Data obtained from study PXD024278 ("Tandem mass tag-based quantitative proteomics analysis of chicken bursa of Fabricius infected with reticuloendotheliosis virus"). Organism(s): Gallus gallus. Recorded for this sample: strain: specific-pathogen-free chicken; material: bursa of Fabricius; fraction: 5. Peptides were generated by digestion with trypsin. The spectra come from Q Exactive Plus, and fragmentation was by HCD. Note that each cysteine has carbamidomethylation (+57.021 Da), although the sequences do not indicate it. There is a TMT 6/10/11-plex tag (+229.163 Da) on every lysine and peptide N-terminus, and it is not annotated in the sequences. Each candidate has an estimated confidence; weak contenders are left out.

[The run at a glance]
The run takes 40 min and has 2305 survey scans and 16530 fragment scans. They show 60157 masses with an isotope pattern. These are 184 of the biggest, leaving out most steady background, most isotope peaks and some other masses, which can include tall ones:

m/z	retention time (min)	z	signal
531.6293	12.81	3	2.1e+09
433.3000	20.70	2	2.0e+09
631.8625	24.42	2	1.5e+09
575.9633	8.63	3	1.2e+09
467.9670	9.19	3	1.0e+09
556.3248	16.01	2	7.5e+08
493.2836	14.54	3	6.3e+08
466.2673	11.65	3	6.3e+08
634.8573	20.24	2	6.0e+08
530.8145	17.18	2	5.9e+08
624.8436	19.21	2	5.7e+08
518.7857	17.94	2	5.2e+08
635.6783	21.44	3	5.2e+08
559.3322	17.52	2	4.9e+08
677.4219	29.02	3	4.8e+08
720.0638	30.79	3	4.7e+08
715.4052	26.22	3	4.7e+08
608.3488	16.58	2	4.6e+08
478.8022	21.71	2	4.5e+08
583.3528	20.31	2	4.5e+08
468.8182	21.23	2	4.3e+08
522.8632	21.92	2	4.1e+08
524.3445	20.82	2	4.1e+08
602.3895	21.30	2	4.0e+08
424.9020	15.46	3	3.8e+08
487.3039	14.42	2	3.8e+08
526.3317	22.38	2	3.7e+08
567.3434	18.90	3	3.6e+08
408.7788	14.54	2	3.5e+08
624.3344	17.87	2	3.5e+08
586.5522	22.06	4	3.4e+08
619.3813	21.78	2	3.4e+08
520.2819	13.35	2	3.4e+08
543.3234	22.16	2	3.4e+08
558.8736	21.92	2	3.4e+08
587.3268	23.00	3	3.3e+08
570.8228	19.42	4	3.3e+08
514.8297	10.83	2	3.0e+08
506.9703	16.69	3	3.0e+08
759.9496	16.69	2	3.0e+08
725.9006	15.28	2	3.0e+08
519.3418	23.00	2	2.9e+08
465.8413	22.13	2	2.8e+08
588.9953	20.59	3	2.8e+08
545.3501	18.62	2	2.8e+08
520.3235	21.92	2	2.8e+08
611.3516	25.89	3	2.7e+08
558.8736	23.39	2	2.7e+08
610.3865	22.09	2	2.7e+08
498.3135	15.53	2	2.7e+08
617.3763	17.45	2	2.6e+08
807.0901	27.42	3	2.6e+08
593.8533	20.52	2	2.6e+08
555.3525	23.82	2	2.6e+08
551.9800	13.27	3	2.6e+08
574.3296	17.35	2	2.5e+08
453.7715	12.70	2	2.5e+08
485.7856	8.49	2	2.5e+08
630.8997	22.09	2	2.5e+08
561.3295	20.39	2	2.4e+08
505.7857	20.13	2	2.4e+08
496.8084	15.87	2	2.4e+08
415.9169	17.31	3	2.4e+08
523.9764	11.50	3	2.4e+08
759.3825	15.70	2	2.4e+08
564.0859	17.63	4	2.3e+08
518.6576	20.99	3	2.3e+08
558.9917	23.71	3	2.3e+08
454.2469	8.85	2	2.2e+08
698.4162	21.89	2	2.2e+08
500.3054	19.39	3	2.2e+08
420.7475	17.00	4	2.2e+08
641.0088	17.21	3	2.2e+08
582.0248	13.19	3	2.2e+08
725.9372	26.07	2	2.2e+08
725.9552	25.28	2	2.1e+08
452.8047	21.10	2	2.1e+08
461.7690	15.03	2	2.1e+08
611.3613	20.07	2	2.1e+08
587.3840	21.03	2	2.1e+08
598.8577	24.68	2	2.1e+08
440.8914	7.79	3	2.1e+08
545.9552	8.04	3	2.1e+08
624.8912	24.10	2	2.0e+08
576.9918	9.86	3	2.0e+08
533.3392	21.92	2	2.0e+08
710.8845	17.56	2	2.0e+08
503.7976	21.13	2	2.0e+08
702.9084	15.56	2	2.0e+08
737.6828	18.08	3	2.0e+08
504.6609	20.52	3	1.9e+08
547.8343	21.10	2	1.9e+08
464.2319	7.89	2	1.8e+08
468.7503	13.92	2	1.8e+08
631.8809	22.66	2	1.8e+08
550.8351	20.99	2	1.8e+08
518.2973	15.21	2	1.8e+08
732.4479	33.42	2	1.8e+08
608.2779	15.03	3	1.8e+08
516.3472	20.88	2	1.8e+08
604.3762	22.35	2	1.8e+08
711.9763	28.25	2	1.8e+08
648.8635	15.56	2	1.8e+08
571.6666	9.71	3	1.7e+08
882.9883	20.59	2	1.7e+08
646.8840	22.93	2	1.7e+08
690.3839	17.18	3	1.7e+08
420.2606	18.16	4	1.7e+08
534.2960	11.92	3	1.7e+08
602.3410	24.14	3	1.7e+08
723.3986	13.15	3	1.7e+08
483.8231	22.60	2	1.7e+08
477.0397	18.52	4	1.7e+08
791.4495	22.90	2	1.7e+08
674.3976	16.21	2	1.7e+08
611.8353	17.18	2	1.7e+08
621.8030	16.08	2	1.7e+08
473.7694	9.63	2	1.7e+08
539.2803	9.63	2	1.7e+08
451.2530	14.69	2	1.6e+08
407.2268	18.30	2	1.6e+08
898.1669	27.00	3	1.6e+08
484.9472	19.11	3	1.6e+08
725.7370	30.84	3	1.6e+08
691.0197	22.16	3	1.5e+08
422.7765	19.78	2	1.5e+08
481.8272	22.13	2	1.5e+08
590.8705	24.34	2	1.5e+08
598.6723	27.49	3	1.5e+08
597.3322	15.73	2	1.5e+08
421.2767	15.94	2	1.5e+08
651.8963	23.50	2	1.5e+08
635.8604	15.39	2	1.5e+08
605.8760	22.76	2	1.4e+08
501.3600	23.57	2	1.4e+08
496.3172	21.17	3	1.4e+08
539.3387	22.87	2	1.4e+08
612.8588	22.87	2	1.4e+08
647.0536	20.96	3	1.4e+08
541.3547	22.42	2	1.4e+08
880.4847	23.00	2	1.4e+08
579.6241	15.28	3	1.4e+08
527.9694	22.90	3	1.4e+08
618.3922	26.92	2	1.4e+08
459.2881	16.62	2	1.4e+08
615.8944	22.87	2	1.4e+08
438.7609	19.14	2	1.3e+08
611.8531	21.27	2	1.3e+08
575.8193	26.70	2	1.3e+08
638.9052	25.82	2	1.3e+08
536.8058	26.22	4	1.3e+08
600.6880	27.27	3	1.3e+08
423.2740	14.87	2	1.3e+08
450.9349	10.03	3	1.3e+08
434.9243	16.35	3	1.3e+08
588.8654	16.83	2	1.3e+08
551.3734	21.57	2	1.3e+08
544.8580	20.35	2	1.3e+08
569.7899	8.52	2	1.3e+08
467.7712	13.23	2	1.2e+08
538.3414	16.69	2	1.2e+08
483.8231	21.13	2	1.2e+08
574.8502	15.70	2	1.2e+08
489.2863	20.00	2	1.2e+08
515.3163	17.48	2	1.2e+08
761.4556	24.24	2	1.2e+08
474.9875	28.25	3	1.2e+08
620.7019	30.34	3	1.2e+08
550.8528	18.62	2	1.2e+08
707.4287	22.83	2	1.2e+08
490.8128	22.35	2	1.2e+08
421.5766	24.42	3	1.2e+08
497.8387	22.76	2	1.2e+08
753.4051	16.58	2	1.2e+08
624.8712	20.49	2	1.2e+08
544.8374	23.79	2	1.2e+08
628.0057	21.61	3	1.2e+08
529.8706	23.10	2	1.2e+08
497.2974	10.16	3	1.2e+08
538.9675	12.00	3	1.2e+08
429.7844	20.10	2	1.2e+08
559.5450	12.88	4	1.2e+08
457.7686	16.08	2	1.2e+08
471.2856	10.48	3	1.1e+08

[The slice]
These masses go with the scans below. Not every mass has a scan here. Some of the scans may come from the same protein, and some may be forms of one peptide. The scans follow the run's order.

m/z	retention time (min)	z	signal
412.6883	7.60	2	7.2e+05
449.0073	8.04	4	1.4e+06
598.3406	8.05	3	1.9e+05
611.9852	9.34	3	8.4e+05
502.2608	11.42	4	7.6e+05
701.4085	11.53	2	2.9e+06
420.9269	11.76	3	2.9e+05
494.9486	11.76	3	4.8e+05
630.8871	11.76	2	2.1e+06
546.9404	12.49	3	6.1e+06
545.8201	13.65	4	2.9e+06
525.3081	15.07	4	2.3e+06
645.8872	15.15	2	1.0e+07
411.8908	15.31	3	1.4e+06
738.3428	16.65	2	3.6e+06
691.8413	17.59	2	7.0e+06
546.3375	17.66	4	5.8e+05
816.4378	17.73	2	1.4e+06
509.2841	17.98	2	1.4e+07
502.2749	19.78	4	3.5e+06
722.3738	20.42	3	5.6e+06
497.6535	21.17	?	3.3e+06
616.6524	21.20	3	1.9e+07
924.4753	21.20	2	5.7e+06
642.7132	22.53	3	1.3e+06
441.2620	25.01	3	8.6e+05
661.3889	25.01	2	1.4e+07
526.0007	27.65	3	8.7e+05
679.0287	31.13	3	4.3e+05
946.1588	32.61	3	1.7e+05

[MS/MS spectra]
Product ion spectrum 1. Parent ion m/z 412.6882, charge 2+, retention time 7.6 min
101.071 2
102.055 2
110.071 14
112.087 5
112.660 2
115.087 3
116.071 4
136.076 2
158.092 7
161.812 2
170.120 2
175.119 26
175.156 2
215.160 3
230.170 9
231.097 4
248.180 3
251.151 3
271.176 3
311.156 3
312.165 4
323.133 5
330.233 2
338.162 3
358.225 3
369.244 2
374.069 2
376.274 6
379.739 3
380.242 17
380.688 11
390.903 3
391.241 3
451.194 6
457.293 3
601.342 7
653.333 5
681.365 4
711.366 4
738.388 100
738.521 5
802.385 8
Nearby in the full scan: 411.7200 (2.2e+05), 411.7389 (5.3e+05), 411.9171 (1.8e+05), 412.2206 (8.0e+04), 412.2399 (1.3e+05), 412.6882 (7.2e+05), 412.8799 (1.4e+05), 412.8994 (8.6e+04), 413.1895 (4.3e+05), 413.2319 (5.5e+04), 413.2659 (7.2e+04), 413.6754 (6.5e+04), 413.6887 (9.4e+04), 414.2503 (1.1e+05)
Peaks accounted for: none
Proposed sequence: no confident match

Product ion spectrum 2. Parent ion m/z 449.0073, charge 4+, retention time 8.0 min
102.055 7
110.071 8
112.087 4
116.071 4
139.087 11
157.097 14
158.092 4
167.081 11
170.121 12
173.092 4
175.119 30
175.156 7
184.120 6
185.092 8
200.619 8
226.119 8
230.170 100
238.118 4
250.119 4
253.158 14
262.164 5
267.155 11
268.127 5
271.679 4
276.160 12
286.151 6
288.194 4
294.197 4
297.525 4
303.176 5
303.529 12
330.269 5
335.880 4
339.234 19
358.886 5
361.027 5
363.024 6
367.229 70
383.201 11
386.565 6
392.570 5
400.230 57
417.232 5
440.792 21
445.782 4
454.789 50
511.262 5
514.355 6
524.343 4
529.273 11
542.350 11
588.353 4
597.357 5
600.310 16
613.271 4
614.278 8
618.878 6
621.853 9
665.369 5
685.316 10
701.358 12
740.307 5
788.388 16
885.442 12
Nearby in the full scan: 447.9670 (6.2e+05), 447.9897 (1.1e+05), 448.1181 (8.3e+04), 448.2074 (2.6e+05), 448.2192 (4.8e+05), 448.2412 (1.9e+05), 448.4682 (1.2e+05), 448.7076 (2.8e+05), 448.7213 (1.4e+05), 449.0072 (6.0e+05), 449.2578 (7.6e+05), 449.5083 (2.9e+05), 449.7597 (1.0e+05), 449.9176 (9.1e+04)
Peaks accounted for: 102.055 -> immonium E | 110.071 -> immonium H | 112.087 -> immonium R-NH3 | 157.097 -> int. PS-CO | 158.092 -> y1-NH3 | 167.081 -> int. PS-H2O | 173.092 -> int. TA | 175.119 -> y1 | 184.120 -> b1^2 | 185.092 -> int. PS | 200.619 -> y3^2 | 226.119 -> int. PQ | 230.170 -> cleaved tag | 267.155 -> b3-H2O^2 | 276.160 -> b3^2 | 286.151 -> y2-NH3 | 303.176 -> y2 | 303.529 -> b4^3 | 335.880 -> b5^3 | 339.234 -> a1 | 367.229 -> b1 | 383.201 -> y3-NH3 | 400.230 -> y3 | 445.782 -> b4-H2O^2 | 454.789 -> b4^2 | 511.262 -> y4-H2O | 524.343 -> int. PSK-H2O | 529.273 -> y4 | 542.350 -> int. PSK | 588.353 -> b7-H2O^2 | 597.357 -> b7^2 | 600.310 -> y5 | 621.853 -> y9^2 | 665.369 -> y10^2 | 701.358 -> y6 | 788.388 -> y7 | 885.442 -> y8
Proposed sequence: HPSKPSTAEPQR
Probability: 0.99
Alternatives: none

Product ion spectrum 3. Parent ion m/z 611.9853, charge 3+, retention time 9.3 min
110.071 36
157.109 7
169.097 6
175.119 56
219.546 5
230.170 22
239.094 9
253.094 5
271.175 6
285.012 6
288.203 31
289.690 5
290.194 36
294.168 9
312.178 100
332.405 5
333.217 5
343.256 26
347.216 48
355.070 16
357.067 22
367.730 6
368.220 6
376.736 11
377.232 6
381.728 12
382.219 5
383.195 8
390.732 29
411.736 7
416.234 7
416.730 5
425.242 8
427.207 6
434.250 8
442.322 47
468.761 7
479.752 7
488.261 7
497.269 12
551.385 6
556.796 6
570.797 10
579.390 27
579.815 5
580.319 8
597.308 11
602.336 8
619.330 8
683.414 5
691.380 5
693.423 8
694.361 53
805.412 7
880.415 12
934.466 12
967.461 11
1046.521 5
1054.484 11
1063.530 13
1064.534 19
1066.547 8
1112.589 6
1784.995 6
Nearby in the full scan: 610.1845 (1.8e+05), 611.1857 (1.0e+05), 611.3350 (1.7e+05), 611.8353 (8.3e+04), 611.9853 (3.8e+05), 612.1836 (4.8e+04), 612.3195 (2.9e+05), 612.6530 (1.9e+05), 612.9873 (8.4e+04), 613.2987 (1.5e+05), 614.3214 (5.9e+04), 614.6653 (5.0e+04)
Peaks accounted for: 110.071 -> immonium H | 157.109 -> y1-H2O | 169.097 -> int. PA | 175.119 -> y1 | 230.170 -> cleaved tag | 253.094 -> int. DH | 290.194 -> b3^2 | 294.168 -> y2-H2O | 312.178 -> y2 | 343.256 -> b1 | 347.216 -> b4^2 | 381.728 -> b5-H2O^2 | 382.219 -> b5-NH3^2 | 383.195 -> int. PAVD | 390.732 -> b5^2 | 425.242 -> b6-H2O^2 | 427.207 -> y3 | 434.250 -> b6^2 | 442.322 -> b2 | 468.761 -> b7-H2O^2 | 497.269 -> b8-H2O^2 | 551.385 -> a3 | 570.797 -> b9^2 | 579.390 -> b3 | 597.308 -> y5 | 619.330 -> b10^2 | 693.423 -> b4 | 694.361 -> y6 | 880.415 -> y8 | 967.461 -> y9 | 1054.484 -> y10
Proposed sequence: LVHNSSSGEPAVDHR
Probability: 0.99
Alternatives: none

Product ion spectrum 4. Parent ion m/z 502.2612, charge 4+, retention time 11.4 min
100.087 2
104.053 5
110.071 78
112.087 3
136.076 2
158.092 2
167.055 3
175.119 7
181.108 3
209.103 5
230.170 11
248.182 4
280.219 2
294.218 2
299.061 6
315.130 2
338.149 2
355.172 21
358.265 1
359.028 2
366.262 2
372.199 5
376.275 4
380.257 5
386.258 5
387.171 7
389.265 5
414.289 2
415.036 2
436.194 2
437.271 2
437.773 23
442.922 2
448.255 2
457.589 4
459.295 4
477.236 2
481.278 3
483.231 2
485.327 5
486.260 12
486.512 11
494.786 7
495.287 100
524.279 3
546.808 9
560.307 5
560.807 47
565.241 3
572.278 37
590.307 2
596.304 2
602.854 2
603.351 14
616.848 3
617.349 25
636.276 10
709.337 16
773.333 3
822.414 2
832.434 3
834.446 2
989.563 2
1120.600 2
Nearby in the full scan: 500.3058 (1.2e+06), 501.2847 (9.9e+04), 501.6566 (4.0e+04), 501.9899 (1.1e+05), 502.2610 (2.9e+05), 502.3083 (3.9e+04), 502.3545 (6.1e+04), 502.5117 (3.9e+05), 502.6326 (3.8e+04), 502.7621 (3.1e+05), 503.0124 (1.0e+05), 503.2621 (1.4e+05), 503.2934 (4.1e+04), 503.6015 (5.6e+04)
Peaks accounted for: 104.053 -> immonium M | 110.071 -> immonium H | 112.087 -> immonium R-NH3 | 158.092 -> y1-NH3 | 175.119 -> y1 | 181.108 -> int. HA-CO | 209.103 -> int. HA | 230.170 -> cleaved tag | 294.218 -> b1^2 | 315.130 -> int. AEN | 355.172 -> y6-CH4SO^2 | 372.199 -> y3-CH4SO | 380.257 -> b3^2 | 387.171 -> y6^2 | 436.194 -> y3 | 437.773 -> b4^2 | 457.589 -> b8^3 | 486.260 -> parent-CH4SO^4 | 486.512 -> parent-CH4SO^4 13C | 495.287 -> b5^2 | 524.279 -> b10^3 | 560.807 -> b6^2 | 565.241 -> y4 | 572.278 -> y5-CH4SO | 617.349 -> b7^2 | 636.276 -> y5 | 709.337 -> y6-CH4SO | 773.333 -> y6 | 989.563 -> b5 | 1120.600 -> b6
Proposed sequence: KTAN[Deamidated]DMIHAENM[Oxidation]R
Probability: 0.98
Alternatives: none

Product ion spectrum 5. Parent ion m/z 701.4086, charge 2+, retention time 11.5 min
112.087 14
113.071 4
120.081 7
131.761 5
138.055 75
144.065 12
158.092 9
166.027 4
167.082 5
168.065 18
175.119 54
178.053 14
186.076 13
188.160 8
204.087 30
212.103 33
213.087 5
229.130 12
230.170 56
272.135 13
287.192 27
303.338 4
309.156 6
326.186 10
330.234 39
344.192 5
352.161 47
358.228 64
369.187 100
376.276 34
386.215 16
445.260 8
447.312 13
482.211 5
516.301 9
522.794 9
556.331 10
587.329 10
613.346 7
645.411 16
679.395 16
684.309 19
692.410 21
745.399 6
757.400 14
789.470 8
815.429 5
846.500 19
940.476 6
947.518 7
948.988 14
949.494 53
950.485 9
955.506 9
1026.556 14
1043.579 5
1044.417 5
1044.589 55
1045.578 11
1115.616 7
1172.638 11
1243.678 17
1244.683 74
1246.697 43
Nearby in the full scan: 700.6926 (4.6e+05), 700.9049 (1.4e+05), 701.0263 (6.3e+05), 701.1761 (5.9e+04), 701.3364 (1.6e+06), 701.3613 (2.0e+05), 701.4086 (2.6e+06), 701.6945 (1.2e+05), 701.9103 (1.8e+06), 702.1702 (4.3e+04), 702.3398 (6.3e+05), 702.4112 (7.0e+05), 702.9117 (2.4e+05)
Peaks accounted for: 230.170 -> cleaved tag | 287.192 -> b1 | 330.234 -> a2 | 358.228 -> b2 | 376.276 -> y1 | 447.312 -> y2 | 522.794 -> y9^2 | 556.331 -> b4 | 613.346 -> b5 | 645.411 -> y4 | 692.410 -> parent-H2O^2 | 757.400 -> b7 | 789.470 -> y6 | 846.500 -> y7 | 947.518 -> y8 | 955.506 -> b9 | 1026.556 -> b10 | 1044.589 -> y9 | 1115.616 -> y10
Proposed sequence: GAPTGSGPTAK
Probability: 0.99
Alternatives: none

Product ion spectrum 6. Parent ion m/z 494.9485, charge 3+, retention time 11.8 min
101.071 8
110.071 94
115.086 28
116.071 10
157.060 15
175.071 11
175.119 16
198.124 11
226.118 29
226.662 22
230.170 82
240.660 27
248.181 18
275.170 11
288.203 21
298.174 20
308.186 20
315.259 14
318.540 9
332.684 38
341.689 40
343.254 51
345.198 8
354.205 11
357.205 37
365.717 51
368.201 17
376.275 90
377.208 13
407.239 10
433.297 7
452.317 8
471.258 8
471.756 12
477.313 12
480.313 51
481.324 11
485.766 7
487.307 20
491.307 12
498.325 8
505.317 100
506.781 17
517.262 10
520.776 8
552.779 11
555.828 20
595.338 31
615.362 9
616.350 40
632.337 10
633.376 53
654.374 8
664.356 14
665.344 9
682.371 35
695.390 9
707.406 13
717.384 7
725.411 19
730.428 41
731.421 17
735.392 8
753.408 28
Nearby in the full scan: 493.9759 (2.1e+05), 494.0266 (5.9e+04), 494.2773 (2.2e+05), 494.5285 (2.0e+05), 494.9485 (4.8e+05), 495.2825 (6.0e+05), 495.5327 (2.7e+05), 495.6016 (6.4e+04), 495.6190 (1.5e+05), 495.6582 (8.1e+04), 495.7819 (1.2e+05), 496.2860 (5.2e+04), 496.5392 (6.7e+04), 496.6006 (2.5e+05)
Peaks accounted for: 101.071 -> immonium Q | 110.071 -> immonium H | 198.124 -> int. PQ-CO | 226.118 -> int. PQ | 230.170 -> cleaved tag | 240.660 -> b2^2 | 298.174 -> b3^2 | 308.186 -> y3-H2O^2 | 315.259 -> a1 | 332.684 -> b4-H2O^2 | 341.689 -> b4^2 | 343.254 -> b1 | 357.205 -> y4-NH3^2 | 365.717 -> y4^2 | 368.201 -> b5-H2O^2 | 376.275 -> y1 | 377.208 -> b5^2 | 452.317 -> a2 | 480.313 -> b2 | 487.307 -> y2-H2O | 505.317 -> y2 | 595.338 -> b3 | 615.362 -> y3-H2O | 616.350 -> y3-NH3 | 633.376 -> y3 | 654.374 -> a4 | 664.356 -> b4-H2O | 665.344 -> b4-NH3 | 682.371 -> b4 | 725.411 -> a5 | 730.428 -> y4 | 735.392 -> b5-H2O | 753.408 -> b5
Proposed sequence: LHN[Deamidated]SAPQEK
Probability: 0.99
Alternatives: none

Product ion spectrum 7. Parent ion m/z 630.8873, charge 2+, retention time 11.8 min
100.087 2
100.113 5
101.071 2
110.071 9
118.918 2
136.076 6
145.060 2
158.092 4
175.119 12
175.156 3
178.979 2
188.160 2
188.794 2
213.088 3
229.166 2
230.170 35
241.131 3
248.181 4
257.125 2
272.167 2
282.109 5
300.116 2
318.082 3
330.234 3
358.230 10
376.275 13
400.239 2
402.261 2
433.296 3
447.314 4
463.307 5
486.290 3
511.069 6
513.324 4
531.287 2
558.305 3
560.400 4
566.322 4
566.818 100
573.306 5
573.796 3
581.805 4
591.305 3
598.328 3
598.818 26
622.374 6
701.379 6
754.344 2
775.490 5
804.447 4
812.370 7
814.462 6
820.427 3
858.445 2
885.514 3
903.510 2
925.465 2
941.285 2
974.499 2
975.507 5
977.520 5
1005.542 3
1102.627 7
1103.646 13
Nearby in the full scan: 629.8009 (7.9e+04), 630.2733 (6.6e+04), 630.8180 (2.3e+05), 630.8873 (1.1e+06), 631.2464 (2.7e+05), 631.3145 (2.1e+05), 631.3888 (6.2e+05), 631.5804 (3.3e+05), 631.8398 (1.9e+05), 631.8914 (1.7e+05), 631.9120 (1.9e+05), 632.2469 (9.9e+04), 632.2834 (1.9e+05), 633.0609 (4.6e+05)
Peaks accounted for: 101.071 -> immonium Q | 230.170 -> cleaved tag | 330.234 -> a1 | 358.230 -> b1 | 376.275 -> y1 | 447.314 -> y2 | 486.290 -> b2 | 560.400 -> y3 | 622.374 -> parent-NH3^2 | 701.379 -> b4 | 775.490 -> y5 | 814.462 -> b5 | 885.514 -> b6
Proposed sequence: QQSQLAK
Probability: 0.90
Alternatives: none

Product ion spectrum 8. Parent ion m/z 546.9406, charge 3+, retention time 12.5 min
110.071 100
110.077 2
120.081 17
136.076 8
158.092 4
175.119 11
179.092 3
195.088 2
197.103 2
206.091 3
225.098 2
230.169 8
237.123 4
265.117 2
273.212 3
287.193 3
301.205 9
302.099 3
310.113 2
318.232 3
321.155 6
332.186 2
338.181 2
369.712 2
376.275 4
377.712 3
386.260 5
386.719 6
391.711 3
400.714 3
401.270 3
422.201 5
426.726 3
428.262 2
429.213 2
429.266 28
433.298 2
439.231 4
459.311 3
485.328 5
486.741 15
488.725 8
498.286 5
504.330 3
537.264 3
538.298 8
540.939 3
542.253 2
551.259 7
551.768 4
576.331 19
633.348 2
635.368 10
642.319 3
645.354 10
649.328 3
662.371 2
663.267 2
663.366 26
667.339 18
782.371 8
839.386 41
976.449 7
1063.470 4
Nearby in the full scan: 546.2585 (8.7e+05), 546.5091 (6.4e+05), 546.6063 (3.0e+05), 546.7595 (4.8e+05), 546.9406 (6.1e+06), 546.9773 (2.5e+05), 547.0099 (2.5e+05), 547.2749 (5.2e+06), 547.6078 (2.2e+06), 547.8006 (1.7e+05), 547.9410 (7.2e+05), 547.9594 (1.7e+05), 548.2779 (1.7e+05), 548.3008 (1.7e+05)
Peaks accounted for: 110.071 -> immonium H | 120.081 -> immonium F | 136.076 -> immonium Y | 158.092 -> y1-NH3 | 175.119 -> y1 | 195.088 -> int. HG | 197.103 -> int. SH-CO | 225.098 -> int. SH | 230.169 -> cleaved tag | 237.123 -> int. TY-CO | 265.117 -> int. TY | 273.212 -> a1 | 301.205 -> b1 | 302.099 -> int. GDE | 310.113 -> int. HGD | 321.155 -> y2-NH3 | 338.181 -> y2 | 391.711 -> b5-H2O^2 | 400.714 -> b5^2 | 401.270 -> a2 | 422.201 -> y3-NH3 | 429.266 -> b2 | 439.231 -> y3 | 486.741 -> b7^2 | 488.725 -> y8^2 | 538.298 -> y4 | 540.939 -> parent-H2O^3 | 542.253 -> b8-H2O^2 | 551.259 -> b8^2 | 576.331 -> b3 | 635.368 -> a4 | 642.319 -> b10-H2O^2 | 645.354 -> b4-H2O | 649.328 -> y5-H2O | 663.366 -> b4 | 667.339 -> y5 | 782.371 -> y6 | 839.386 -> y7 | 976.449 -> y8 | 1063.470 -> y9
Proposed sequence: AQFSHGDEVTYR
Probability: 0.99
Alternatives: none

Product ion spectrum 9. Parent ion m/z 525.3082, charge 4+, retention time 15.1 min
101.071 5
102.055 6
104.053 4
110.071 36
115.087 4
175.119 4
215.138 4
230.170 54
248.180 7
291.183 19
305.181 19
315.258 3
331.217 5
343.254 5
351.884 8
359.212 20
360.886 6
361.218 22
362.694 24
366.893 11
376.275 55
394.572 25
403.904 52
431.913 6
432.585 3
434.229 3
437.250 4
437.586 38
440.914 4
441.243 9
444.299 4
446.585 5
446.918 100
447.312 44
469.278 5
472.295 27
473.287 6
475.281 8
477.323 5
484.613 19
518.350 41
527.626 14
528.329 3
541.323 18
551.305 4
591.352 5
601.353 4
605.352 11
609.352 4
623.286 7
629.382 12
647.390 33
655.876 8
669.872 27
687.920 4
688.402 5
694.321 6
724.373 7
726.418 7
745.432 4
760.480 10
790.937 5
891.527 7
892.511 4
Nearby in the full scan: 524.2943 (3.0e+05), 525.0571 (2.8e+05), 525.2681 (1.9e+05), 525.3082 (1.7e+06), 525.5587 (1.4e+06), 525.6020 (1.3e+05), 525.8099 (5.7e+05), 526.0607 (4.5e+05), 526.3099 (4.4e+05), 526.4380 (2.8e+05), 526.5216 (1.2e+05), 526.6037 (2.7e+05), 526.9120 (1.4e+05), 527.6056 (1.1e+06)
Peaks accounted for: 101.071 -> immonium Q | 102.055 -> immonium E | 110.071 -> immonium H | 230.170 -> cleaved tag | 305.181 -> b3^2 | 331.217 -> a1 | 359.212 -> b1 | 361.218 -> b5^3 | 362.694 -> b4^2 | 376.275 -> y1 | 403.904 -> b6^3 | 444.299 -> a2 | 446.918 -> b7^3 | 447.312 -> y2 | 472.295 -> b2 | 484.613 -> b8^3 | 518.350 -> y3 | 527.626 -> b9^3 | 541.323 -> b5^2 | 551.305 -> b10^3 | 601.353 -> int. DKQ | 605.352 -> b6^2 | 609.352 -> b3 | 629.382 -> y4-H2O | 647.390 -> y4 | 669.872 -> b7^2 | 687.920 -> y8^2 | 726.418 -> b8^2 | 745.432 -> y9^2 | 760.480 -> y5 | 790.937 -> b9^2
Proposed sequence: EIHDKQELEAAK
Probability: 0.99
Alternatives: none

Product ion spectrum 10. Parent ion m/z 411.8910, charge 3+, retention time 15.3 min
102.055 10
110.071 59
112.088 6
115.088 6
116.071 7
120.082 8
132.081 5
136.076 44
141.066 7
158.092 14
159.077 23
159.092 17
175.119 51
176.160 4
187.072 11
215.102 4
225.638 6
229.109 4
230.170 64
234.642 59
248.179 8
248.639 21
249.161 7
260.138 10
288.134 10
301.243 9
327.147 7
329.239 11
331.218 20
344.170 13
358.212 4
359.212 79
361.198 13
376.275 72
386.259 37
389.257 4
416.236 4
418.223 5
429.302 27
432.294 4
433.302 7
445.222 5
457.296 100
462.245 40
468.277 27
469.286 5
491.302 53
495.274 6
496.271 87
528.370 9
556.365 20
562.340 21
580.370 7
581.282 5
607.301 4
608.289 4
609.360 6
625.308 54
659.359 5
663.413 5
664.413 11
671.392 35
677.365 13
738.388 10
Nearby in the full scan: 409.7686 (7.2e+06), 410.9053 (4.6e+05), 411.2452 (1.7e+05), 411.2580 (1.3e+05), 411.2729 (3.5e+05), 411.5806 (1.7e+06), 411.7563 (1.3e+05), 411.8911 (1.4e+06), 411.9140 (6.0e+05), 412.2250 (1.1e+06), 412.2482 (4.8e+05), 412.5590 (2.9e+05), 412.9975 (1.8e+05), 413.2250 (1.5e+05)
Peaks accounted for: 102.055 -> immonium E | 110.071 -> immonium H | 112.088 -> immonium R-NH3 | 136.076 -> immonium Y | 158.092 -> y1-NH3 | 159.092 -> immonium W | 175.119 -> y1 | 230.170 -> cleaved tag | 248.639 -> b2^2 | 260.138 -> int. TW-CO | 288.134 -> int. TW | 331.218 -> a1 | 344.170 -> y2-NH3 | 359.212 -> b1 | 361.198 -> y2 | 445.222 -> y3-NH3 | 462.245 -> y3 | 468.277 -> a2 | 496.271 -> b2 | 607.301 -> y4-H2O | 609.360 -> b3 | 625.308 -> y4 | 738.388 -> y5
Proposed sequence: EHLYTWR
Probability: 0.99
Alternatives: none
Looks chimeric with: VGAVDADK (3+), giving 376.275 -> y1 | 386.259 -> b2 | 457.296 -> b3 | 491.302 -> y2 | 556.365 -> b4 | 562.340 -> y3 | 671.392 -> b5 | 677.365 -> y4

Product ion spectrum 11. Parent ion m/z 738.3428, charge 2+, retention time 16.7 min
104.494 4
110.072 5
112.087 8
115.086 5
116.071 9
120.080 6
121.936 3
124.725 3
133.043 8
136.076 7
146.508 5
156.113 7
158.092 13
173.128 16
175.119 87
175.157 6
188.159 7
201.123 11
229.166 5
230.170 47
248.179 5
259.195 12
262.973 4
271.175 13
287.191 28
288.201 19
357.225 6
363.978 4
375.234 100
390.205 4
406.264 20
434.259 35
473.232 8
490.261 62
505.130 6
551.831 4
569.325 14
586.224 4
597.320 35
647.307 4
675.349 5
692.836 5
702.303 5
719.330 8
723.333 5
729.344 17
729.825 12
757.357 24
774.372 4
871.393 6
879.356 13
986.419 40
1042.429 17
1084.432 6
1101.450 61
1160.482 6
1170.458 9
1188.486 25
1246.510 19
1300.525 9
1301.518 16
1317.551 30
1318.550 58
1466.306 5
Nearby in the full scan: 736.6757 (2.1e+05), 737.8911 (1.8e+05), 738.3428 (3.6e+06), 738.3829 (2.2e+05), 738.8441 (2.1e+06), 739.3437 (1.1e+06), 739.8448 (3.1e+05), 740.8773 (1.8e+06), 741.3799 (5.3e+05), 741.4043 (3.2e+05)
Peaks accounted for: 112.087 -> immonium R-NH3 | 120.080 -> immonium F | 133.043 -> immonium C(cam) | 136.076 -> immonium Y | 158.092 -> y1-NH3 | 173.128 -> int. SI-CO | 175.119 -> y1 | 201.123 -> int. SI | 230.170 -> cleaved tag | 259.195 -> a1 | 271.175 -> y2-NH3 | 287.191 -> b1 | 288.201 -> y2 | 357.225 -> y3-H2O | 375.234 -> y3 | 406.264 -> a2 | 434.259 -> b2 | 473.232 -> y4-NH3 | 490.261 -> y4 | 505.130 -> int. CNDD | 569.325 -> a3 | 597.320 -> b3 | 702.303 -> y6-NH3 | 719.330 -> y6 | 729.344 -> parent-H2O^2 | 729.825 -> parent-NH3^2 | 757.357 -> b4 | 871.393 -> b5 | 879.356 -> y7 | 986.419 -> b6 | 1042.429 -> y8 | 1084.432 -> b7-NH3 | 1101.450 -> b7 | 1160.482 -> a8 | 1170.458 -> b8-H2O | 1188.486 -> b8
Proposed sequence: GFYCNDDSIR
Probability: 0.99
Alternatives: none

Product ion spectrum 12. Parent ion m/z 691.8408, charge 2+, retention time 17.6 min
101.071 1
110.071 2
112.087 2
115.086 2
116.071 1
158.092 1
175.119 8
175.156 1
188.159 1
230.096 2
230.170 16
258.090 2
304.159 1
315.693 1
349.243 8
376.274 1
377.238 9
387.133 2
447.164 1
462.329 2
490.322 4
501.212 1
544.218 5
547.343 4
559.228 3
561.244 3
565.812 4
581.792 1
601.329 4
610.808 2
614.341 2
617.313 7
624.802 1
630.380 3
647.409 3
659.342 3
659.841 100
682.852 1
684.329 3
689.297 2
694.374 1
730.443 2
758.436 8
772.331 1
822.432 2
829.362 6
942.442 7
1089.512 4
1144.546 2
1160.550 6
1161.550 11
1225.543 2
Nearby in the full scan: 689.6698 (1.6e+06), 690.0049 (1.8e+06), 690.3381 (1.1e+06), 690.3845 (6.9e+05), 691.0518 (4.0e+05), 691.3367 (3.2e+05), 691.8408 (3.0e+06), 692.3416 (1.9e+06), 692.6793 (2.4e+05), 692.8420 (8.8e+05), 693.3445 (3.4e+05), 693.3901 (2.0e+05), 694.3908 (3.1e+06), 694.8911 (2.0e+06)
Peaks accounted for: 101.071 -> immonium Q | 112.087 -> immonium R-NH3 | 158.092 -> y1-NH3 | 175.119 -> y1 | 230.170 -> cleaved tag | 304.159 -> y2 | 349.243 -> a1 | 377.238 -> b1 | 447.164 -> y3-NH3 | 462.329 -> a2 | 490.322 -> b2 | 544.218 -> y4-NH3 | 547.343 -> b3 | 561.244 -> y4 | 630.380 -> b4-CH4SO | 659.841 -> parent-CH4SO^2 | 689.297 -> y5 | 694.374 -> b4 | 758.436 -> b5-CH4SO | 822.432 -> b5 | 829.362 -> y7-CH4SO | 942.442 -> y8-CH4SO
Proposed sequence: FLGM[Oxidation]QPCER
Probability: 0.99
Alternatives: none

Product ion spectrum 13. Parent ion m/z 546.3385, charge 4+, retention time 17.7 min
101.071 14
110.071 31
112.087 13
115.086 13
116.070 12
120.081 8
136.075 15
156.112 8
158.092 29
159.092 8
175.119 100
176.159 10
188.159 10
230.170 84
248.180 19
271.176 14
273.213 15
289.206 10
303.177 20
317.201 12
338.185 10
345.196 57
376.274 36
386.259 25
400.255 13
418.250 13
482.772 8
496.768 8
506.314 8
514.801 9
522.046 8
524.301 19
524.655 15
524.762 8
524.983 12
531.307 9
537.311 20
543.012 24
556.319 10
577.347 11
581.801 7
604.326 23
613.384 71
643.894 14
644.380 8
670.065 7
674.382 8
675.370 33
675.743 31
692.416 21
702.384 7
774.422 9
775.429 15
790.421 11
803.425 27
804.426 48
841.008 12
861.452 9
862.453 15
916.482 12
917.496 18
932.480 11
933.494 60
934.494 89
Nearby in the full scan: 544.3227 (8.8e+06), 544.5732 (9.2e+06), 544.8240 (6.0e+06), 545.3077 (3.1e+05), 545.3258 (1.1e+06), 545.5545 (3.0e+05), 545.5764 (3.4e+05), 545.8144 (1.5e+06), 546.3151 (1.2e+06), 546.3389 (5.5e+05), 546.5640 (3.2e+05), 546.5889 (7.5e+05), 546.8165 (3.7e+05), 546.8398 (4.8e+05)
Peaks accounted for: 101.071 -> immonium Q | 112.087 -> immonium R-NH3 | 136.075 -> immonium Y | 158.092 -> y1-NH3 | 175.119 -> y1 | 230.170 -> cleaved tag | 303.177 -> y2 | 317.201 -> a1 | 345.196 -> b1 | 400.255 -> b3^2 | 543.012 -> b8^3 | 556.319 -> y5 | 613.384 -> y12^3 | 643.894 -> y9^2 | 670.065 -> b12^3 | 692.416 -> y10^2
Proposed sequence: DPKPPYLKPVGQR
Probability: 0.99
Alternatives: none

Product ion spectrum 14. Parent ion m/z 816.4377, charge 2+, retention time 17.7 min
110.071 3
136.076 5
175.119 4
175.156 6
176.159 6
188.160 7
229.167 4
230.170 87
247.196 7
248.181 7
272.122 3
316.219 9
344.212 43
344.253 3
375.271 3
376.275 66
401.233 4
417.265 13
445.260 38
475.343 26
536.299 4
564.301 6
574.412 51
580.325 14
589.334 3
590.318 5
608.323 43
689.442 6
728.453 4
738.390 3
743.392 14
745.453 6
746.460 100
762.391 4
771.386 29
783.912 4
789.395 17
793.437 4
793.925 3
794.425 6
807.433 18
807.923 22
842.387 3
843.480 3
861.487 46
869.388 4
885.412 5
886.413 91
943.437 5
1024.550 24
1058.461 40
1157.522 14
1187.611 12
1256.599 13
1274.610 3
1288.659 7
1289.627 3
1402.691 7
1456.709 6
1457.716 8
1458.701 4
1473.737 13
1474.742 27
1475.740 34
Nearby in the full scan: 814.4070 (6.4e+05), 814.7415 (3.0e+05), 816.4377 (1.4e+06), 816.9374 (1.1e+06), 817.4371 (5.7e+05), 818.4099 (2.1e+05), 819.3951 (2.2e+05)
Peaks accounted for: 136.076 -> immonium Y | 230.170 -> cleaved tag | 272.122 -> int. GDV | 316.219 -> a1 | 344.212 -> b1 | 376.275 -> y1 | 417.265 -> a2 | 445.260 -> b2 | 475.343 -> y2 | 574.412 -> y3 | 580.325 -> a3 | 590.318 -> b3-H2O | 608.323 -> b3 | 689.442 -> y4 | 728.453 -> y5-H2O | 743.392 -> a4 | 746.460 -> y5 | 771.386 -> b4 | 807.433 -> parent-H2O^2 | 807.923 -> parent-NH3^2 | 843.480 -> y6-H2O | 861.487 -> y6 | 869.388 -> b5-NH3 | 886.413 -> b5 | 943.437 -> b6 | 1024.550 -> y7 | 1058.461 -> b7 | 1157.522 -> b8 | 1187.611 -> y8 | 1256.599 -> b9 | 1288.659 -> y9
Proposed sequence: NTYYN[Deamidated]GDVVK
Probability: 0.99
Alternatives: none

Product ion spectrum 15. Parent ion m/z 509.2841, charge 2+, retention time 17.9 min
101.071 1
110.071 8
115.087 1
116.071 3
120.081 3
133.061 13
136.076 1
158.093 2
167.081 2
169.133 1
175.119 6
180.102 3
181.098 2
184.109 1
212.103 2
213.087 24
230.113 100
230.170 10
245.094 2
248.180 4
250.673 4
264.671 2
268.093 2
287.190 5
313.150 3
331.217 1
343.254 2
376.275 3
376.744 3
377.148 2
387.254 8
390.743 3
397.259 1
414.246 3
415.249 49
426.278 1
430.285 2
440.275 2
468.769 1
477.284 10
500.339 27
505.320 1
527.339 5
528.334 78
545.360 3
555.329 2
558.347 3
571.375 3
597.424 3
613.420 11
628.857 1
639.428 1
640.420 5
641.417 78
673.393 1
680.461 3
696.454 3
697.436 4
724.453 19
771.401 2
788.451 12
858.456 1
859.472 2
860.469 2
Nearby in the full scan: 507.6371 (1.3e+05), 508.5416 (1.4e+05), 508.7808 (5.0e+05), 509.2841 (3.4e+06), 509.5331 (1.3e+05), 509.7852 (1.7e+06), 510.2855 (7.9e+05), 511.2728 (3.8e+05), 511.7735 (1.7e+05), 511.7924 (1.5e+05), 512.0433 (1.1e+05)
Peaks accounted for: 101.071 -> immonium Q | 133.061 -> y1 | 212.103 -> y2-H2O | 213.087 -> y2-NH3 | 230.113 -> y2 | 230.170 -> cleaved tag | 245.094 -> int. M[Oxidation]P | 287.190 -> b1 | 313.150 -> y3-CH4SO | 377.148 -> y3 | 387.254 -> a2 | 415.249 -> b2 | 477.284 -> parent-CH4SO^2 | 500.339 -> a3 | 528.334 -> b3 | 613.420 -> a4 | 641.417 -> b4 | 724.453 -> b5-CH4SO | 788.451 -> b5
Proposed sequence: GQILM[Oxidation]PN
Probability: 0.99
Alternatives: none

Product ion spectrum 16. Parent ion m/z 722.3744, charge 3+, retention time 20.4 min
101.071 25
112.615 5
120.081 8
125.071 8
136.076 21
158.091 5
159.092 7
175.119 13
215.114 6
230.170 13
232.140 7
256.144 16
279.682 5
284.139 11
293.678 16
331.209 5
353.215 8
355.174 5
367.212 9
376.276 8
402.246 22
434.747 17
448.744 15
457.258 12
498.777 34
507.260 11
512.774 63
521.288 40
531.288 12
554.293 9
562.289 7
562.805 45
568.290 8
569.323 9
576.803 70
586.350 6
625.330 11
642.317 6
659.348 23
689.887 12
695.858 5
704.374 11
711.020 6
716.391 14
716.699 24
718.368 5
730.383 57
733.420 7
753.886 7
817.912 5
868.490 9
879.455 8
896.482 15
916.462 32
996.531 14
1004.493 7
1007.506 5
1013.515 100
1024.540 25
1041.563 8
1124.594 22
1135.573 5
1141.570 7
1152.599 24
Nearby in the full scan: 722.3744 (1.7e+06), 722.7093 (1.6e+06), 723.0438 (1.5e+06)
Peaks accounted for: 101.071 -> immonium Q | 120.081 -> immonium F | 136.076 -> immonium Y | 158.091 -> y1-NH3 | 159.092 -> immonium W | 175.119 -> y1 | 215.114 -> y2-NH3 | 230.170 -> cleaved tag | 232.140 -> y2 | 256.144 -> int. PW-CO | 284.139 -> int. PW | 293.678 -> b3^2 | 331.209 -> y3 | 355.174 -> int. PWA | 367.212 -> b4^2 | 402.246 -> y4 | 448.744 -> b5^2 | 507.260 -> y9^2 | 512.774 -> b6^2 | 531.288 -> y5 | 562.289 -> y10-H2O^2 | 568.290 -> b7-NH3^2 | 569.323 -> b3-NH3 | 576.803 -> b7^2 | 586.350 -> b3 | 625.330 -> b8^2 | 642.317 -> y6-NH3 | 659.348 -> y6 | 716.391 -> b4-NH3 | 716.699 -> parent-NH3^3 | 718.368 -> b9^2 | 730.383 -> y7 | 733.420 -> b4 | 753.886 -> b10^2 | 817.912 -> b11^2 | 868.490 -> a5 | 879.455 -> b5-NH3 | 896.482 -> b5 | 916.462 -> y8 | 1007.506 -> b6-NH3 | 1013.515 -> y9 | 1024.540 -> b6 | 1135.573 -> b7-NH3 | 1141.570 -> y10 | 1152.599 -> b7
Proposed sequence: RAEFYQQPWAQEAVGR
Probability: 0.99
Alternatives: none

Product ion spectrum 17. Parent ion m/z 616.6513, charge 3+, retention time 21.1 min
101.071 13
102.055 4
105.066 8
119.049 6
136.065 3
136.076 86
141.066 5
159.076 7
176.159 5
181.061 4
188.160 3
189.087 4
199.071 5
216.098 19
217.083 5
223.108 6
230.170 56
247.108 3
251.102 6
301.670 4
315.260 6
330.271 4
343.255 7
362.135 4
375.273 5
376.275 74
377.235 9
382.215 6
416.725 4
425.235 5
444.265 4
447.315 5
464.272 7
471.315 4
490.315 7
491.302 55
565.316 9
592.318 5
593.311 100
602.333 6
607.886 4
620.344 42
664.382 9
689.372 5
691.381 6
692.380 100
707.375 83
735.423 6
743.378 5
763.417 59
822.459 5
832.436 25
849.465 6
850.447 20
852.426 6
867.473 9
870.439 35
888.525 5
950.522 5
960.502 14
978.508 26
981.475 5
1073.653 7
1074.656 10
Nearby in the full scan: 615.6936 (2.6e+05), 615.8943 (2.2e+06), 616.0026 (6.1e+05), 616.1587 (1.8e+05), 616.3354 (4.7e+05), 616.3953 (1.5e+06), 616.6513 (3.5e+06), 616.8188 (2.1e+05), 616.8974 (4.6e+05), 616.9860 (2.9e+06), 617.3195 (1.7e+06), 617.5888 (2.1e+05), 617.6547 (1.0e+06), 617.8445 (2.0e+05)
Peaks accounted for: 101.071 -> immonium Q | 102.055 -> immonium E | 136.076 -> immonium Y | 141.066 -> int. AS-H2O | 159.076 -> int. AS | 189.087 -> int. SE-CO | 199.071 -> int. SE-H2O | 216.098 -> int. SQ | 217.083 -> int. SE | 223.108 -> int. YS-CO | 230.170 -> cleaved tag | 251.102 -> int. YS | 301.670 -> y3-H2O^2 | 376.275 -> y1 | 377.235 -> b1 | 464.272 -> b2 | 491.302 -> y2 | 565.316 -> a3 | 593.311 -> b3 | 602.333 -> y3-H2O | 620.344 -> y3 | 664.382 -> a4 | 689.372 -> y4-H2O | 692.380 -> b4 | 707.375 -> y4 | 735.423 -> a5 | 763.417 -> b5 | 822.459 -> a6 | 832.436 -> b6-H2O | 850.447 -> b6 | 852.426 -> y5-H2O | 870.439 -> y5 | 960.502 -> b7-H2O | 978.508 -> b7 | 981.475 -> y6-NH3
Proposed sequence: FSEVASQYSEDK
Probability: 0.99
Alternatives: none

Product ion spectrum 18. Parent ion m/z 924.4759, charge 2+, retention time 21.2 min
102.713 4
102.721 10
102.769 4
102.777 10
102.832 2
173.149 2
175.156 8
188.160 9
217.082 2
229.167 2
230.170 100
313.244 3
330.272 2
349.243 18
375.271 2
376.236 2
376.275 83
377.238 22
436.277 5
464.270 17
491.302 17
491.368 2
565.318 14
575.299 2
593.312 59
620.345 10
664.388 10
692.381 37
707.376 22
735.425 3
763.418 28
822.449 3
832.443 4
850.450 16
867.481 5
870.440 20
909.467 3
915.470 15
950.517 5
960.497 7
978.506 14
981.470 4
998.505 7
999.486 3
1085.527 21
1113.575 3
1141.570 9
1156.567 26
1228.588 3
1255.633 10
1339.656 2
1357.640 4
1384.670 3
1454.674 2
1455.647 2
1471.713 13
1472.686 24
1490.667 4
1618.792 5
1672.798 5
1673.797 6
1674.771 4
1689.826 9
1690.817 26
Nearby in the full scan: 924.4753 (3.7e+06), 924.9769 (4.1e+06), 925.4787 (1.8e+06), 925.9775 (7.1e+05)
Same neutral mass as scan 17, at another charge and at about the same time. The peaks in common include scan 17's b5, b6, b7, y1, y2, y3, y4 and y5.
Peaks accounted for: 217.082 -> int. SE | 230.170 -> cleaved tag | 349.243 -> a1 | 376.275 -> y1 | 377.238 -> b1 | 436.277 -> a2 | 464.270 -> b2 | 491.302 -> y2 | 565.318 -> a3 | 575.299 -> b3-H2O | 593.312 -> b3 | 620.345 -> y3 | 664.388 -> a4 | 692.381 -> b4 | 707.376 -> y4 | 735.425 -> a5 | 763.418 -> b5 | 832.443 -> b6-H2O | 850.450 -> b6 | 870.440 -> y5 | 915.470 -> parent-H2O^2 | 950.517 -> a7 | 960.497 -> b7-H2O | 978.506 -> b7 | 981.470 -> y6-NH3 | 998.505 -> y6 | 1085.527 -> y7 | 1113.575 -> a8 | 1141.570 -> b8 | 1156.567 -> y8 | 1255.633 -> y9 | 1357.640 -> b10 | 1384.670 -> y10 | 1454.674 -> b11-H2O | 1455.647 -> b11-NH3 | 1471.713 -> y11 | 1472.686 -> b11
Proposed sequence: FSEVASQYSEDK
Probability: 0.99
Alternatives: none

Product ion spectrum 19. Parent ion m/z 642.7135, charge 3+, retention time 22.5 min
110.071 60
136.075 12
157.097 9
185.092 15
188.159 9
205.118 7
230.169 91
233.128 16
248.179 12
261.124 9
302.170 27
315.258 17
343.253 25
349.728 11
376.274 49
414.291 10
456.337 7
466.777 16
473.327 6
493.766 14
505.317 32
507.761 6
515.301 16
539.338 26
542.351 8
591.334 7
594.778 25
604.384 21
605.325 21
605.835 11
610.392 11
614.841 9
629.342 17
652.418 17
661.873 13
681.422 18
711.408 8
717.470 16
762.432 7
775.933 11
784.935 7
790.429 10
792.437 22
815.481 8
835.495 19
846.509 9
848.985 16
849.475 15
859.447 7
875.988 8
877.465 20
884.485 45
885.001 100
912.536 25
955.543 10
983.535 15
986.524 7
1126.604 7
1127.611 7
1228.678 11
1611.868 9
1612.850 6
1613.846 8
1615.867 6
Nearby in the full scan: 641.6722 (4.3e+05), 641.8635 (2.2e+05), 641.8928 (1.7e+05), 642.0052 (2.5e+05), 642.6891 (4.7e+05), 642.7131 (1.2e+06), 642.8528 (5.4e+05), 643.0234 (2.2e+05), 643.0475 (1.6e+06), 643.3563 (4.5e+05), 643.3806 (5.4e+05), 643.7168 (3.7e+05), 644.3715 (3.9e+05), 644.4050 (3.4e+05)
Peaks accounted for: 230.169 -> cleaved tag | 315.258 -> a1 | 343.253 -> b1 | 349.728 -> b4^2 | 376.274 -> y1 | 414.291 -> b2 | 466.777 -> b7-NH3^2 | 505.317 -> y2 | 542.351 -> b3 | 604.384 -> y3 | 605.835 -> y9-H2O^2 | 614.841 -> y9^2 | 661.873 -> b10^2 | 681.422 -> b4-NH3 | 711.408 -> b11^2 | 717.470 -> y4 | 775.933 -> b12^2 | 792.437 -> y12^2 | 835.495 -> b6-NH3 | 846.509 -> y5 | 1228.678 -> y9
Proposed sequence: IAQRPGPMELVEK
Probability: 0.99
Alternatives: none

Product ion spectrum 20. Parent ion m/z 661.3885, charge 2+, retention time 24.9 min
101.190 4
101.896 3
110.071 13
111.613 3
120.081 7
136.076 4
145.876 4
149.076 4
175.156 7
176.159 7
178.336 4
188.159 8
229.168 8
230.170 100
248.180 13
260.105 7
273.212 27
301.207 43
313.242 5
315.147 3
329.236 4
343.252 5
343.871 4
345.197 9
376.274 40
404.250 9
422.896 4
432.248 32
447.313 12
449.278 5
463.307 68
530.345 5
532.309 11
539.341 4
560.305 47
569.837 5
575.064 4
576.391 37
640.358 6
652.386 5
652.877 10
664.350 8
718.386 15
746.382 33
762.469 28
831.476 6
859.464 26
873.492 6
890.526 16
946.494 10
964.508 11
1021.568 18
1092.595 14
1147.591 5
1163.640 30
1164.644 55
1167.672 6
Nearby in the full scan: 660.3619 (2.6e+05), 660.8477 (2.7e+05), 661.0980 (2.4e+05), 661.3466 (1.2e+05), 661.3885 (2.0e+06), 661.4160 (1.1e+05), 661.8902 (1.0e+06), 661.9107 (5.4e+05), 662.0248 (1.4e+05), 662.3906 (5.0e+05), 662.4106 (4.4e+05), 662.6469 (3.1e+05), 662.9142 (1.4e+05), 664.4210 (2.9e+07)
Peaks accounted for: 230.170 -> cleaved tag | 260.105 -> int. MQ | 273.212 -> a1 | 301.207 -> b1 | 315.147 -> int. QW | 376.274 -> y1 | 404.250 -> a2 | 432.248 -> b2 | 463.307 -> y2 | 532.309 -> a3 | 560.305 -> b3 | 576.391 -> y3 | 652.386 -> parent-H2O^2 | 652.877 -> parent-NH3^2 | 718.386 -> a4 | 746.382 -> b4 | 762.469 -> y4 | 831.476 -> a5 | 859.464 -> b5 | 890.526 -> y5 | 946.494 -> b6 | 1021.568 -> y6
Proposed sequence: AMQWISK
Probability: 0.99
Alternatives: none

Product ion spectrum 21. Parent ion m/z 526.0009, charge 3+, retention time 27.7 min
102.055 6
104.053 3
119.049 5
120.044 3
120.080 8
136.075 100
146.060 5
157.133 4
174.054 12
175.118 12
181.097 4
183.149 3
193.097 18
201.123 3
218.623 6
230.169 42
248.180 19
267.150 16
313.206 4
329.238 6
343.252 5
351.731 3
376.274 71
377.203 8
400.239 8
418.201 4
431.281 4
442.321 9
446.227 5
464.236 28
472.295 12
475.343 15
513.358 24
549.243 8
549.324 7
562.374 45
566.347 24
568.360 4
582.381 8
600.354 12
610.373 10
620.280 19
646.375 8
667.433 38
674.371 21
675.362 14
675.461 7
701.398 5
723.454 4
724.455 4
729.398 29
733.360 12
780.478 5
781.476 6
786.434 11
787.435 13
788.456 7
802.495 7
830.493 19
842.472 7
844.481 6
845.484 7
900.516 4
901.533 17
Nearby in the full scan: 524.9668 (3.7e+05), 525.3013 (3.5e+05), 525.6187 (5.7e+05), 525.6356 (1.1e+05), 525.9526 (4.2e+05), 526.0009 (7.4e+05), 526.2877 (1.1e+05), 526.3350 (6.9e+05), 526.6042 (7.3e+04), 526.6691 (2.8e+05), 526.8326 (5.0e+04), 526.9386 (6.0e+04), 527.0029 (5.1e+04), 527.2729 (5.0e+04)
Peaks accounted for: 136.075 -> immonium Y | 201.123 -> int. IS | 230.169 -> cleaved tag | 329.238 -> b1 | 376.274 -> y1 | 442.321 -> b2 | 475.343 -> y2 | 513.358 -> b3 | 562.374 -> y3 | 667.433 -> b5 | 675.461 -> y4 | 802.495 -> a6 | 830.493 -> b6 | 901.533 -> b7
Proposed sequence: VIAPGYAISVK
Probability: 0.99
Alternatives: none
Looks chimeric with: LEQELLAMQDR (3+), giving 175.118 -> y1 | 418.201 -> y3 | 472.295 -> b2 | 549.243 -> y4 | 600.354 -> b3 | 620.280 -> y5 | 729.398 -> b4 | 733.360 -> y6

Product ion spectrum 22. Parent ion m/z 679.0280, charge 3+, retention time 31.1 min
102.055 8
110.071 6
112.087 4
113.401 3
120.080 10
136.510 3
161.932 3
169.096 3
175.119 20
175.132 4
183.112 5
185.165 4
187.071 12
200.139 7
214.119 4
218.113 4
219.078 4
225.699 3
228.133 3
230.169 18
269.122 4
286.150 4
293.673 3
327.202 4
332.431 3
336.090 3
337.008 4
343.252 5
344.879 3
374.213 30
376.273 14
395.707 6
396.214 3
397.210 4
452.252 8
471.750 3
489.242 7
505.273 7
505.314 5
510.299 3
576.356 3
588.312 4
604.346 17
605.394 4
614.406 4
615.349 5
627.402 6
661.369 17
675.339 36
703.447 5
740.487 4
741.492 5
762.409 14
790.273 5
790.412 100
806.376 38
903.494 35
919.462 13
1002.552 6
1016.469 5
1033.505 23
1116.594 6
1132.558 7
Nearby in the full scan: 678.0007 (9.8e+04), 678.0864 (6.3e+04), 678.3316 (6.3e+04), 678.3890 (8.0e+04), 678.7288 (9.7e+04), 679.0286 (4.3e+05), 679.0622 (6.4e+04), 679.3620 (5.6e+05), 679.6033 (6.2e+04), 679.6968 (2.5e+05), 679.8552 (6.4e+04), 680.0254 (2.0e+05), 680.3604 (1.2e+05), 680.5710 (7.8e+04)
Peaks accounted for: 102.055 -> immonium E | 112.087 -> immonium R-NH3 | 175.119 -> y1 | 187.071 -> int. GE | 200.139 -> int. NL-CO | 214.119 -> int. VN | 219.078 -> int. MS | 228.133 -> int. NL | 230.169 -> cleaved tag | 286.150 -> y2-NH3 | 327.202 -> int. IVN | 374.213 -> y3 | 489.242 -> y4 | 505.273 -> b3 | 576.356 -> a4 | 588.312 -> y5 | 604.346 -> b4 | 661.369 -> b5 | 675.339 -> y6 | 790.412 -> b6 | 806.376 -> y7 | 903.494 -> b7 | 919.462 -> y8 | 1002.552 -> b8 | 1016.469 -> y9-NH3 | 1033.505 -> y9 | 1116.594 -> b9 | 1132.558 -> y10
Proposed sequence: SSTVGEIVNLMSVDAQR
Probability: 0.99
Alternatives: none

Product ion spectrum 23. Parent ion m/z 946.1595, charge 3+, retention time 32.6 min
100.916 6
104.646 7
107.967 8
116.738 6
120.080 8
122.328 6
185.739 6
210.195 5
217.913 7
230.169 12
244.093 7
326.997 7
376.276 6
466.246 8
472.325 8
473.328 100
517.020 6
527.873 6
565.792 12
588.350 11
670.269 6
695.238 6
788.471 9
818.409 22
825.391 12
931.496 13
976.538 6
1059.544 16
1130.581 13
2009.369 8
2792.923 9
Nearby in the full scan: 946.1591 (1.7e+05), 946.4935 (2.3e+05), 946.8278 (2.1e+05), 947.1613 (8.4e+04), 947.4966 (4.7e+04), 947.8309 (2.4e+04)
Peaks accounted for: 120.080 -> immonium F | 230.169 -> cleaved tag | 244.093 -> int. EN | 376.276 -> y1 | 473.328 -> y2 | 588.350 -> y3 | 788.471 -> y5 | 818.409 -> b6 | 931.496 -> b7 | 1059.544 -> b8 | 1130.581 -> b9
Proposed sequence: TASAEEIQAFENELSQASIDPK
Probability: 0.90
Alternatives: none

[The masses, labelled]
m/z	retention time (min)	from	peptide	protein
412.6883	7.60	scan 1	unknown	-
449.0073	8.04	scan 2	HPSKPSTAEPQR	FAM193B
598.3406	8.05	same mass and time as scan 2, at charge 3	HPSKPSTAEPQR	FAM193B
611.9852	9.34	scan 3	LVHNSSSGEPAVDHR	FAM193B
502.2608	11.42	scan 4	KTAN[Deamidated]DMIHAENM[Oxidation]R	MSN
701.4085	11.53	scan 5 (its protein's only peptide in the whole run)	GAPTGSGPTAK	Ribosome biogenesis protein BRX1 homolog (Q5ZLV9) (rests on one peptide)
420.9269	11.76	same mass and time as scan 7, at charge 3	QQSQLAK	DYNC1LI1
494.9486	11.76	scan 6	LHN[Deamidated]SAPQEK	FYB1
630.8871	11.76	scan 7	QQSQLAK	DYNC1LI1
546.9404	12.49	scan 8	AQFSHGDEVTYR	CFH
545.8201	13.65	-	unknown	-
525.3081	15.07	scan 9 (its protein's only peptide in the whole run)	EIHDKQELEAAK	ANKMY2 (rests on one peptide)
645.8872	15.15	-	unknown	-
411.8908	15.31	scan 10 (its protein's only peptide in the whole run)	EHLYTWR	PPME1 (rests on one peptide)
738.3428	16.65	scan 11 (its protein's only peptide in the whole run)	GFYCNDDSIR	PLPP2 (rests on one peptide)
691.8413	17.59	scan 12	FLGM[Oxidation]QPCER	Coatomer subunit gamma (Q5F402)
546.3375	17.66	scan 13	DPKPPYLKPVGQR	FYB1
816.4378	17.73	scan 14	NTYYN[Deamidated]GDVVK	CFH
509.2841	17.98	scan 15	GQILM[Oxidation]PN	RPL32
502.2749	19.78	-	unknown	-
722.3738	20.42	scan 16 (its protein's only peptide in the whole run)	RAEFYQQPWAQEAVGR	SMARCD2 (rests on one peptide)
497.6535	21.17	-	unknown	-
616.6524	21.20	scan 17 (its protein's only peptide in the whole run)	FSEVASQYSEDK	PIN4 (rests on one peptide)
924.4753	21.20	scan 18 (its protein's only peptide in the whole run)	FSEVASQYSEDK	PIN4 (rests on one peptide)
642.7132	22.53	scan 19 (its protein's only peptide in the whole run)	IAQRPGPMELVEK	MKL1 (rests on one peptide)
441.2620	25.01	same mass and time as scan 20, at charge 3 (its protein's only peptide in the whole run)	AMQWISK	PFKP (rests on one peptide)
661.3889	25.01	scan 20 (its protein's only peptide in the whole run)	AMQWISK	PFKP (rests on one peptide)
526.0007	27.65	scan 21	VIAPGYAISVK	ABCC3
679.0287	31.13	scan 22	SSTVGEIVNLMSVDAQR	ABCC3
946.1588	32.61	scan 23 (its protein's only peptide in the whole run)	TASAEEIQAFENELSQASIDPK	PLAA (rests on one peptide)

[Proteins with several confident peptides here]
- Scans 2 and 3: 2 peptides of Family with sequence similarity 193 member B (FAM193B, A0A8V0Y663). These scans cover residues 558-572 and 846-857 of its 1001 residues.
- Scans 6 and 13: 2 peptides of FYN-binding protein 1 (FYB1, A0A8V0YKE3). These scans cover residues 90-102 and 147-155 of its 846 residues.
- Scans 8 and 14: 2 peptides of Complement factor H (CFH, A0A8V0YEL1). These scans cover residues 587-596 and 710-721 of its 1357 residues.
- Scans 21 and 22: 2 peptides of ATP binding cassette subfamily C member 3 (ABCC3, F1NM51). These scans cover residues 407-423 and 624-634 of its 1529 residues.